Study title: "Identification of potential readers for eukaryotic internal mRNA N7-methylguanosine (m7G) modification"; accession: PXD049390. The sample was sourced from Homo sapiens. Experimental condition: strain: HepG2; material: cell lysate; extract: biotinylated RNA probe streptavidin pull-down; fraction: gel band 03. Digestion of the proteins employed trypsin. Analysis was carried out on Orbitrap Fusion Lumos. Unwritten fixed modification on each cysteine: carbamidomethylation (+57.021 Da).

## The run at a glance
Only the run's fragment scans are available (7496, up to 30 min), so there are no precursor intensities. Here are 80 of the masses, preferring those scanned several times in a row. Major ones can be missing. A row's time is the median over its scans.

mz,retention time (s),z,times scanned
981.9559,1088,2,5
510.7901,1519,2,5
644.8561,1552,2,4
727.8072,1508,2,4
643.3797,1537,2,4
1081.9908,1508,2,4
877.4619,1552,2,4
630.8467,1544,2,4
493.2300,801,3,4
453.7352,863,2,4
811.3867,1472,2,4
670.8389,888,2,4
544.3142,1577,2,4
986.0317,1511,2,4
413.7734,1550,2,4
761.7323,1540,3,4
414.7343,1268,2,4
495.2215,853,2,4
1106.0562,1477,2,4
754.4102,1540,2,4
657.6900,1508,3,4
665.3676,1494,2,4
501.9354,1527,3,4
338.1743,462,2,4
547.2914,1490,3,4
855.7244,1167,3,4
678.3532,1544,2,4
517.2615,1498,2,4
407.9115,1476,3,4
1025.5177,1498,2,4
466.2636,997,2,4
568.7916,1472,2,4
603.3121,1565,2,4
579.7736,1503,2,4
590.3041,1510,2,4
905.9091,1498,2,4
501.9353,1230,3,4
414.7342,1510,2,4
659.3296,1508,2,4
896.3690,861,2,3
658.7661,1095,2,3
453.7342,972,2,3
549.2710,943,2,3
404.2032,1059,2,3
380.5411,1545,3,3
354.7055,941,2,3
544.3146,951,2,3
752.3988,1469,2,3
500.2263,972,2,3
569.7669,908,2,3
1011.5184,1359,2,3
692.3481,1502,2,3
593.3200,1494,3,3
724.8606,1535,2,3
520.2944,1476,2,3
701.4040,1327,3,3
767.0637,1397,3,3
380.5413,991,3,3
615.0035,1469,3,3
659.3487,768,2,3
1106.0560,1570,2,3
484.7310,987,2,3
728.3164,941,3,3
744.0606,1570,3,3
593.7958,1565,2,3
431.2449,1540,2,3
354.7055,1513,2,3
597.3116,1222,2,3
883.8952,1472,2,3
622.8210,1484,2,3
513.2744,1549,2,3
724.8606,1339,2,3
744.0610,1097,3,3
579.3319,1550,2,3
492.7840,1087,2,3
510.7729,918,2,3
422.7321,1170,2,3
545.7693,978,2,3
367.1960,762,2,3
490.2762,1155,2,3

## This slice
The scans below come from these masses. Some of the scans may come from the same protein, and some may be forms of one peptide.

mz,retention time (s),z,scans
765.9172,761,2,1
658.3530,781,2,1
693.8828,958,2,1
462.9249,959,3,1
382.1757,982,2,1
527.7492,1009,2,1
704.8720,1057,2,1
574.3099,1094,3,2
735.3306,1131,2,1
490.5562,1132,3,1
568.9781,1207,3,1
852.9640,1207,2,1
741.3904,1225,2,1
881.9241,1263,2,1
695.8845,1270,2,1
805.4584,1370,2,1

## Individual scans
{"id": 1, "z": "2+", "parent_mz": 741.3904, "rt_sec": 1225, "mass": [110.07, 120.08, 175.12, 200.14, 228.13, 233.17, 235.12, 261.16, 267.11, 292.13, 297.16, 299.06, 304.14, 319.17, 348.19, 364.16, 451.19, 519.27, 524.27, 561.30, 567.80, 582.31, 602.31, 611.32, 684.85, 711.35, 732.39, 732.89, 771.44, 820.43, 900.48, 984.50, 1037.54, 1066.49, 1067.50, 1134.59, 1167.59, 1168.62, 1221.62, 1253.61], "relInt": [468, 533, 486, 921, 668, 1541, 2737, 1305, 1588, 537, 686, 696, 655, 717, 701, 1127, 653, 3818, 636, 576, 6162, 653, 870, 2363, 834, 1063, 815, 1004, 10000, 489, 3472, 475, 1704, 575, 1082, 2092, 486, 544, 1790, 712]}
Best match: IFSPHEPILEGSR, high, 99%
Identified fragments: 771.44 -> y7, 567.80 -> y10++, 519.27 -> y9++, 900.48 -> y8, 235.12 -> internal PH, 611.32 -> y11++, 1134.59 -> y10, 1221.62 -> y11, 1037.54 -> y9, 267.11 -> internal HE, 233.17 -> a2, 261.16 -> b2, 364.16 -> internal PHE, 711.35 -> b6, 732.89 -> prec-H2O++ isotope, 602.31 -> y11-H2O++, 684.85 -> y12++, 732.39 -> prec-H2O++, 319.17 -> y3, 348.19 -> b3, 451.19 -> internal SPHE, 582.31 -> b5, 561.30 -> y5, 120.08 -> imm F, 175.12 -> y1, 110.07 -> imm H

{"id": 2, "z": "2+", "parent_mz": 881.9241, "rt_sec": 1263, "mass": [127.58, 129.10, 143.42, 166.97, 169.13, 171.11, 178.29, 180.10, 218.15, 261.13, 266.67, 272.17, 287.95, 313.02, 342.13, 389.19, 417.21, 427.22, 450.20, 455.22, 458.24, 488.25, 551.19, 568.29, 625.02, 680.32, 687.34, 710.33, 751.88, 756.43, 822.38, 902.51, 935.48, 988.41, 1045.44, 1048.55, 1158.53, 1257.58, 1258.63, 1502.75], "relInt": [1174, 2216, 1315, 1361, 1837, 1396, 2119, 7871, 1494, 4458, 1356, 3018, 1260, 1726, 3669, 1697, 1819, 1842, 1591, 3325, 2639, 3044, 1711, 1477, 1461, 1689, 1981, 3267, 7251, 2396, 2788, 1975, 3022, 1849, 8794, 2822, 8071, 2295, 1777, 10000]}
Best match: VASFTVIGYDHDGEPR, high, 99%
Identified fragments: 1045.44 -> y9, 1158.53 -> y10, 710.33 -> y6, 488.25 -> b5-H2O, 272.17 -> y2, 458.24 -> y4, 1257.58 -> y11, 988.41 -> y8, 171.11 -> b2

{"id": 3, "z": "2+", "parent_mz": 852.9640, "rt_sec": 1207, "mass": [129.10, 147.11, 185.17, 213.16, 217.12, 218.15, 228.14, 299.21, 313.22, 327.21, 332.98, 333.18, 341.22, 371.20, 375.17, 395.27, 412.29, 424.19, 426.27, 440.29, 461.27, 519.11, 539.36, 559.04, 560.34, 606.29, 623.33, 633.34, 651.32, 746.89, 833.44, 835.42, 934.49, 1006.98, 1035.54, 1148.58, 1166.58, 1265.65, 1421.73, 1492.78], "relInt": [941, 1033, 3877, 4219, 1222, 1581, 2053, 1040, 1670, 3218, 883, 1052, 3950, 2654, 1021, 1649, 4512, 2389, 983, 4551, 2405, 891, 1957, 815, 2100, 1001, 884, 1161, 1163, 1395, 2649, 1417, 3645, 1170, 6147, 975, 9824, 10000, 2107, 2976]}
Best match: VLAGVVMTTGTDVKDAK, high, 99%
Identified fragments: 1265.65 -> y12, 1166.58 -> y11, 1035.54 -> y10, 440.29 -> b5, 412.29 -> a5, 213.16 -> b2, 341.22 -> b4, 185.17 -> a2, 934.49 -> y9, 327.21 -> internal AGVV, 1492.78 -> y15, 833.44 -> y8, 461.27 -> y4, 1421.73 -> y14, 560.34 -> y5, 228.14 -> internal AGV, 539.36 -> b6, 313.22 -> a4, 218.15 -> y2, 746.89 -> y15++, 333.18 -> y3, 147.11 -> y1, 129.10 -> y1-H2O

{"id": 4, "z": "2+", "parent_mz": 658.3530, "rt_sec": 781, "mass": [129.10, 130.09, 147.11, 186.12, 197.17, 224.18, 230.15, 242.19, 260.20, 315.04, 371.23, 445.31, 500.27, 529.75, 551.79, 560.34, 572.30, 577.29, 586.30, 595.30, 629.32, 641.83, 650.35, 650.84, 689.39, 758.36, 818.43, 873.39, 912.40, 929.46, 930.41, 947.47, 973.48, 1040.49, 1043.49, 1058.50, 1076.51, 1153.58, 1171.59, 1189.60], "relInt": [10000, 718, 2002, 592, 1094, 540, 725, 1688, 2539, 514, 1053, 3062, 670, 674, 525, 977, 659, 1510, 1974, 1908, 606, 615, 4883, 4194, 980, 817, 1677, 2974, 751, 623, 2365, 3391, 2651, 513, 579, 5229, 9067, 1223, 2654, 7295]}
Best match: ITKPNVYHESK, low, 60%; else none of these, low, 40%
Identified fragments: 129.10 -> y1-H2O, 973.48 -> y8, 147.11 -> y1, 130.09 -> y1-NH3
Another precursor seems to contribute: KLEEEEDGKLK (2+, m/z 659.35): 242.19 -> b2, 260.20 -> y2, 371.23 -> b3, 445.31 -> y4, 500.27 -> b4, 560.34 -> y5, 629.32 -> b5, 689.39 -> y6, 758.36 -> b6, 818.43 -> y7, 873.39 -> b7, 930.41 -> b8, 947.47 -> y8, 1058.50 -> b9, 1076.51 -> y9, 1171.59 -> b10, 1189.60 -> y10

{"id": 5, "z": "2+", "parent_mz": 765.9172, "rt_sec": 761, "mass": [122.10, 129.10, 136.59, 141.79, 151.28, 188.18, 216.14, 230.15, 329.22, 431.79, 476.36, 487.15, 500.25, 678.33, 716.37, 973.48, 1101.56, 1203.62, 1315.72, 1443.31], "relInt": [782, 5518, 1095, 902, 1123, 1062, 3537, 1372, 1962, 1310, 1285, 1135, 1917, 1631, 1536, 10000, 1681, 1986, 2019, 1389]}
Best match: SKITKPNVYHESK, fairly high, 90%
Identified fragments: 973.48 -> y8, 129.10 -> y1-H2O, 216.14 -> b2, 329.22 -> b3, 500.25 -> y4, 230.15 -> internal TK

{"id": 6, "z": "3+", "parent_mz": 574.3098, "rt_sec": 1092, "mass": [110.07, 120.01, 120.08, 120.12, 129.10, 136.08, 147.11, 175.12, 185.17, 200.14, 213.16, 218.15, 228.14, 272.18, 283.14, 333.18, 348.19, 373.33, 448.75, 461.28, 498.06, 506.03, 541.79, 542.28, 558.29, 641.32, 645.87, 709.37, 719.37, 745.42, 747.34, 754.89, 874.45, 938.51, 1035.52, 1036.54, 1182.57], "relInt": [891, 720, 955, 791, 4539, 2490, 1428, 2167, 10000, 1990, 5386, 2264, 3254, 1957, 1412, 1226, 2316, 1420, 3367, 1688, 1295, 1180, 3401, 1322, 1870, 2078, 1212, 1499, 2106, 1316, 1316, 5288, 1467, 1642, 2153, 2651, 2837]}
Compared with scan 3, the neutral mass is about 15.99 Da heavier. The peaks in common include that scan's b2, y1, y2, y3 and y4. Moved by the same mass, divided by the ion's charge: scan 3's y11 to 1182.57, y15++ to 754.89.
Best match: VLAGVVM[+15.9949]TTGTDVKDAK, high, 99%
Identified fragments: 185.17 -> a2, 213.16 -> b2, 754.89 -> y15++, 129.10 -> y1-H2O, 228.14 -> internal AGV, 1182.57 -> y11, 218.15 -> y2, 719.37 -> y14++, 641.32 -> y12++, 200.14 -> y2-H2O, 461.28 -> y4, 147.11 -> y1, 333.18 -> y3

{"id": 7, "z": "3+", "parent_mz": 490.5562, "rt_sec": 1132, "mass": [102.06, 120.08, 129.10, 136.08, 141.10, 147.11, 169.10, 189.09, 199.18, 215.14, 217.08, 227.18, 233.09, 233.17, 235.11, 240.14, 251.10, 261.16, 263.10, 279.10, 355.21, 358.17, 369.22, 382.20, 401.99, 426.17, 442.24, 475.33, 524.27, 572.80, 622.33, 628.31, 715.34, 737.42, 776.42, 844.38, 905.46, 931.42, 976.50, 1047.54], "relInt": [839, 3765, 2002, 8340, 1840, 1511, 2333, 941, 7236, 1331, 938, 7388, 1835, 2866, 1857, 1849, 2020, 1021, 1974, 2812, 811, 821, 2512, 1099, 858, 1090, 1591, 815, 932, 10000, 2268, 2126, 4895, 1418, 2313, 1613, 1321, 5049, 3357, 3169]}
Best match: YDFLSESGESHAK, high, 99%
Identified fragments: 136.08 -> imm Y, 931.42 -> y9, 715.34 -> y7, 120.08 -> imm F, 279.10 -> b2, 628.31 -> y6, 251.10 -> a2, 129.10 -> y1-H2O, 844.38 -> y8, 442.24 -> y4, 147.11 -> y1, 426.17 -> b3, 102.06 -> imm E, 358.17 -> y7++, 355.21 -> y3

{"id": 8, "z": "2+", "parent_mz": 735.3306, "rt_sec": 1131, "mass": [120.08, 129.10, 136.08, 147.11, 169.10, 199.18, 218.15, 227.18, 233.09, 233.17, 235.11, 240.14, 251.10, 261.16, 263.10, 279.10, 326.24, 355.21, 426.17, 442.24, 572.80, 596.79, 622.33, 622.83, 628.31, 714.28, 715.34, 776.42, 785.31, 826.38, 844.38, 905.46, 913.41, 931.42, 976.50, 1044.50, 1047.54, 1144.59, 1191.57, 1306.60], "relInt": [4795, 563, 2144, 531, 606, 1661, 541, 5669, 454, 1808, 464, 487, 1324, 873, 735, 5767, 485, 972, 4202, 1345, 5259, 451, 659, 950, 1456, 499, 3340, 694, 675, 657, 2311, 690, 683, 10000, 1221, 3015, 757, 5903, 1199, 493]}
Same neutral mass as scan 7, at another charge and at about the same time. The peaks in common include that scan's b3, y1, y3, y4, y6, y7, y8 and y9.
Best match: YDFLSESGESHAK, high, 99%
Identified fragments: 931.42 -> y9, 279.10 -> b2, 120.08 -> imm F, 426.17 -> b3, 715.34 -> y7, 1044.50 -> y10, 844.38 -> y8, 136.08 -> imm Y, 233.17 -> internal FL-CO, 628.31 -> y6, 442.24 -> y4, 251.10 -> a2, 1191.57 -> y11, 355.21 -> y3, 261.16 -> internal FL, 263.10 -> internal DF, 913.41 -> y9-H2O, 826.38 -> y8-H2O, 129.10 -> y1-H2O, 218.15 -> y2, 147.11 -> y1, 1306.60 -> y12, 235.11 -> internal DF-CO

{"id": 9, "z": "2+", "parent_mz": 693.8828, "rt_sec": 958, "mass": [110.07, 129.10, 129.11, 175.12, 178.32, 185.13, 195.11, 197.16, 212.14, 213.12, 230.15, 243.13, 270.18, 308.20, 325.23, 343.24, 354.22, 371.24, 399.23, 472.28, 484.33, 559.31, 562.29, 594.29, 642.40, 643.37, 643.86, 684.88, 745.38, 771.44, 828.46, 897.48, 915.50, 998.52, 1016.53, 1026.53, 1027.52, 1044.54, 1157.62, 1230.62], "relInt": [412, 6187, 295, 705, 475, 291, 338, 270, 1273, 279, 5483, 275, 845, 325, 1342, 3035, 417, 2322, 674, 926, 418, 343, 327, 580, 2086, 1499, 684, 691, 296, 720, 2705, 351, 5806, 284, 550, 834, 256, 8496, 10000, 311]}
Best match: TKIESGEGTIPVR, high, 99%
Identified fragments: 1157.62 -> y11, 1044.54 -> y10, 915.50 -> y9, 230.15 -> b2, 343.24 -> b3, 828.46 -> y8, 371.24 -> y3, 642.40 -> y6, 325.23 -> b3-H2O, 212.14 -> b2-H2O, 472.28 -> b4, 1026.53 -> y10-H2O, 771.44 -> y7, 175.12 -> y1, 684.88 -> prec-H2O++, 1016.53 -> b10, 484.33 -> y4, 354.22 -> y3-NH3, 897.48 -> y9-H2O, 559.31 -> b5, 745.38 -> b7, 129.11 -> imm R, 998.52 -> b10-H2O, 213.12 -> b2-NH3, 243.13 -> internal IE, 1027.52 -> y10-NH3

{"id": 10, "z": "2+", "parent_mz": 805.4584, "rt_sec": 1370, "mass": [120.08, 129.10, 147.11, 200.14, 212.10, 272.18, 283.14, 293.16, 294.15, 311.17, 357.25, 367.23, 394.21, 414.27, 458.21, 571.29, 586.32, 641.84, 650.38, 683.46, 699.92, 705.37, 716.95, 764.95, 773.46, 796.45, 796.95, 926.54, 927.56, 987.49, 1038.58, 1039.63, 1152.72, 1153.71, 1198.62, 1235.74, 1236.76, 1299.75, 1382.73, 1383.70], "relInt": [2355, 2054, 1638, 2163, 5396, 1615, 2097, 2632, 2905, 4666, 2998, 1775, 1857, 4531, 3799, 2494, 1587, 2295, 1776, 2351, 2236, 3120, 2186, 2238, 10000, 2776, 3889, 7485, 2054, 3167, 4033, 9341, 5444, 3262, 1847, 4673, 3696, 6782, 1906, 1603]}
Best match: NPVM[+15.9949]ILNELRPGLK, high, 99%
Identified fragments: 773.46 -> prec-CH4SO++, 1039.63 -> y9, 926.54 -> y8, 1299.75 -> y11, 1152.72 -> y10, 212.10 -> b2, 311.17 -> b3, 414.27 -> y4, 796.95 -> prec-NH3++, 458.21 -> b4, 294.15 -> b3-NH3, 796.45 -> prec-H2O++, 293.16 -> b3-H2O, 571.29 -> b5, 683.46 -> y6, 129.10 -> y1-H2O, 394.21 -> b4-CH4SO, 650.38 -> y11++, 147.11 -> y1

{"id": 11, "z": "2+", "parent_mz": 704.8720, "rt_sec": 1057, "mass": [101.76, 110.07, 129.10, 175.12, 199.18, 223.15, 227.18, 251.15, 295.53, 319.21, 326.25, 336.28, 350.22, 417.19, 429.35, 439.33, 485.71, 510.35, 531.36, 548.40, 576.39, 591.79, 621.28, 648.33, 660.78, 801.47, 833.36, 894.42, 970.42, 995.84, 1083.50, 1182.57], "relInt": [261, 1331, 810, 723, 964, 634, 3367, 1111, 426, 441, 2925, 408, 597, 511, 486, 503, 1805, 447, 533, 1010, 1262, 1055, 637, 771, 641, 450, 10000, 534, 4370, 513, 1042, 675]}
Best match: LLVIHPDCQSAR, high, 99%
Identified fragments: 833.36 -> y7, 970.42 -> y8, 227.18 -> b2, 326.25 -> b3, 485.71 -> y8++, 110.07 -> imm H, 576.39 -> b5, 251.15 -> internal IH, 591.79 -> y10++, 1083.50 -> y9, 548.40 -> a5, 199.18 -> a2, 648.33 -> y11++, 175.12 -> y1, 1182.57 -> y10, 621.28 -> y5, 223.15 -> internal IH-CO, 350.22 -> internal VIH, 417.19 -> y7++, 439.33 -> b4

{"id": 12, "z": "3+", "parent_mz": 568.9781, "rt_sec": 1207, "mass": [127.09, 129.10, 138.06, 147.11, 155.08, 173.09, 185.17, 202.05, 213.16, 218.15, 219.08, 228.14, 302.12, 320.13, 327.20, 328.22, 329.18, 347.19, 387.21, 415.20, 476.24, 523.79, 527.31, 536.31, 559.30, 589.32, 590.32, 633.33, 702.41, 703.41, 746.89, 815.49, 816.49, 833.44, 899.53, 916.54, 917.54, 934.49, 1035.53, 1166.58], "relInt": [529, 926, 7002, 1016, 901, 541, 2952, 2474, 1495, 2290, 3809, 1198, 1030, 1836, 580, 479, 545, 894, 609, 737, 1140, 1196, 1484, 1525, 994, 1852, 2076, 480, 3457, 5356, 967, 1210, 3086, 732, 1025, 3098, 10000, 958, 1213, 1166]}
Same neutral mass as scan 3, at another charge and at about the same time. The peaks in common include scan 3's b2, y1, y2, y8, y9, y10, y11 and y15++.
Best match: VLAGVVMTTGTDVKDAK, high, 99%
Identified fragments: 185.17 -> a2, 218.15 -> y2, 213.16 -> b2, 1035.53 -> y10, 1166.58 -> y11, 147.11 -> y1, 746.89 -> y15++, 934.49 -> y9, 129.10 -> y1-H2O, 833.44 -> y8, 329.18 -> y6-H2O++, 633.33 -> y12++
Another precursor seems to contribute: AM[+15.9949]TILLEEAK (2+, m/z 567.81): 219.08 -> b2, 320.13 -> b3, 347.19 -> y3, 476.24 -> y4, 589.32 -> y5, 702.41 -> y6, 815.49 -> y7, 916.54 -> y8

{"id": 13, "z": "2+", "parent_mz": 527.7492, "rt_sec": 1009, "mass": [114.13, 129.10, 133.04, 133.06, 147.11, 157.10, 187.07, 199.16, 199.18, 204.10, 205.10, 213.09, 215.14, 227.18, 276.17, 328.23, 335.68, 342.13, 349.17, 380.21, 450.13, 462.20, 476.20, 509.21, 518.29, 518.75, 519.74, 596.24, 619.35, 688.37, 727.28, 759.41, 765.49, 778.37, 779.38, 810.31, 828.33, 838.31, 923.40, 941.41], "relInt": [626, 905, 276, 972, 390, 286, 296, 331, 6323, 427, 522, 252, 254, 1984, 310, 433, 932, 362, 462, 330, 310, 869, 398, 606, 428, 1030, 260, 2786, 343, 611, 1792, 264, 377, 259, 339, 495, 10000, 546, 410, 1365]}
Best match: LLTMSCSDK, high, 99%
Identified fragments: 828.33 -> y7, 199.18 -> a2, 596.24 -> y5, 227.18 -> b2, 727.28 -> y6, 941.41 -> y8, 518.75 -> prec-H2O++, 129.10 -> y1-H2O, 462.20 -> y8-H2O++, 509.21 -> y4, 810.31 -> y7-H2O, 349.17 -> y3, 328.23 -> b3, 923.40 -> y8-H2O, 147.11 -> y1, 450.13 -> internal SCSD, 133.04 -> imm C(cam), 215.14 -> internal LT

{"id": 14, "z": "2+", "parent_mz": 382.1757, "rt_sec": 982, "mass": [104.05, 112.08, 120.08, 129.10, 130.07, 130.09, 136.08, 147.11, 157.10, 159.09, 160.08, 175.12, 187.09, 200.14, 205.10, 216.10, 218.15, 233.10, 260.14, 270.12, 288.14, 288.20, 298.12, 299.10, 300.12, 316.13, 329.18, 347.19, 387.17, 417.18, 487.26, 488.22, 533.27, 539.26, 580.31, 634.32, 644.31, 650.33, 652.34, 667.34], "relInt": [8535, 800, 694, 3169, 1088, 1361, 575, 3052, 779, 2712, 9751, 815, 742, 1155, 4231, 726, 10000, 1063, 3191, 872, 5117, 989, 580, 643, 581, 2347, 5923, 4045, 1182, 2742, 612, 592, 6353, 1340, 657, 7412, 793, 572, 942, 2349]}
Best match: no confident match

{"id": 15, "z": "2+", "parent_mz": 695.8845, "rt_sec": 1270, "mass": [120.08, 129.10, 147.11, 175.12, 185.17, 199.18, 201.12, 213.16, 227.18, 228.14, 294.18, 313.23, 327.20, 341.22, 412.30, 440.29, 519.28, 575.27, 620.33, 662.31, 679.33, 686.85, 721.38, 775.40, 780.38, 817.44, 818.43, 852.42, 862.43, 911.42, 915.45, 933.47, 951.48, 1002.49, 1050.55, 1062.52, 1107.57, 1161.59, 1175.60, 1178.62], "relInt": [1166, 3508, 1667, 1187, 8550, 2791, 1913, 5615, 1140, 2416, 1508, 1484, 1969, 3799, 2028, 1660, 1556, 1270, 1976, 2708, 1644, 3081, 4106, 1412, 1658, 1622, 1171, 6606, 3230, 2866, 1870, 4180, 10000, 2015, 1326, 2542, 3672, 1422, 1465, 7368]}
Compared with scan 12, this peptide measures about 314.16 Da lighter. Recurring here: scan 12's b2 and y1. Moved by the same mass: scan 12's y8 to 519.28 (y5 here), y9 to 620.33 (y6 here), y10 to 721.38 (y7 here), y11 to 852.42 (y8 here).
Best match: VLAGVVMTTGTDVK, high, 99%
Identified fragments: 951.48 -> y9, 185.17 -> a2, 1178.62 -> y12, 852.42 -> y8, 213.16 -> b2, 933.47 -> y9-H2O, 721.38 -> y7, 341.22 -> b4, 1107.57 -> y11, 129.10 -> y1-H2O, 228.14 -> internal AGV, 412.30 -> a5, 620.33 -> y6, 327.20 -> internal AGVV, 147.11 -> y1, 440.29 -> b5, 519.28 -> y5, 313.23 -> a4, 1161.59 -> y12-NH3, 1050.55 -> y10
Another precursor seems to contribute: QSLEASLAETEGR (2+, m/z 695.84): 175.12 -> y1, 662.31 -> y6, 775.40 -> y7, 862.43 -> y8, 1062.52 -> y10, 1175.60 -> y11

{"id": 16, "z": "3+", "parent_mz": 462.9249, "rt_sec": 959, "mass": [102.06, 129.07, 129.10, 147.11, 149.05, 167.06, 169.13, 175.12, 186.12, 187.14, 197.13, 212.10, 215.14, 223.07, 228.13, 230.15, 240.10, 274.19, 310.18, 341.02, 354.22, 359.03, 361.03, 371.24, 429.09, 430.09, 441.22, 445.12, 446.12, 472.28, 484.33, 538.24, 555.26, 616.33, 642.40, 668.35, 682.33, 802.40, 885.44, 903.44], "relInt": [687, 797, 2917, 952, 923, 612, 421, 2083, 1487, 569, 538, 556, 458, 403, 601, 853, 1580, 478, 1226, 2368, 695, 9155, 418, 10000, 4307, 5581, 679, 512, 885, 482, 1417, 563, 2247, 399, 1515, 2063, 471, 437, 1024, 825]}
The same neutral mass as scan 9, at another charge and at about the same time. The peaks in common include that scan's b2, b4, y1, y3, y4 and y6.
Best match: TKIESGEGTIPVR, high, 99%
Identified fragments: 371.24 -> y3, 175.12 -> y1, 642.40 -> y6, 186.12 -> y3++, 484.33 -> y4, 885.44 -> b9-H2O, 230.15 -> b2, 903.44 -> b9, 354.22 -> y3-NH3, 102.06 -> imm E, 472.28 -> b4, 274.19 -> y2, 802.40 -> b8, 616.33 -> b6

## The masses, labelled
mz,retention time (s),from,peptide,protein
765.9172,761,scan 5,SKITKPNVYHESK,ADARB1
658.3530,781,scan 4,ITKPNVYHESK (uncertain),"ADARB1, if the peptide is right"
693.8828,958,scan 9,TKIESGEGTIPVR,ADARB1
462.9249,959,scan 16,TKIESGEGTIPVR,ADARB1
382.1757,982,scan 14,no label,-
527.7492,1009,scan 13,LLTMSCSDK,ADARB1
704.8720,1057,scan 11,LLVIHPDCQSAR,TRIM71
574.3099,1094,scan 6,VLAGVVM[+15.9949]TTGTDVKDAK,ADARB1
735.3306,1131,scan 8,YDFLSESGESHAK,ADARB1
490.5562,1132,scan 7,YDFLSESGESHAK,ADARB1
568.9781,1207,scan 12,VLAGVVMTTGTDVKDAK,ADARB1
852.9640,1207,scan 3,VLAGVVMTTGTDVKDAK,ADARB1
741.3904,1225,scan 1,IFSPHEPILEGSR,ADARB1
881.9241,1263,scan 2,VASFTVIGYDHDGEPR,TRIM71
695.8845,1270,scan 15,VLAGVVMTTGTDVK,ADARB1
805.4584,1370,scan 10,NPVM[+15.9949]ILNELRPGLK,ADARB1

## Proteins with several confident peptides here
- Scans 1, 3, 5, 6, 7, 8, 9, 10, 12, 13, 15 and 16: 8 peptides of Double-stranded RNA-specific editase 1 (ADARB1, P78563). These scans cover residues 235-261, 351-367, 456-468, 522-534, 551-559 and 690-702 of its 741 residues. Scan 4 may belong here too.
- Scans 2 and 11: 2 peptides of E3 ubiquitin-protein ligase TRIM71 (TRIM71, Q2Q1W2). These scans cover residues 502-517 and 771-782 of its 868 residues.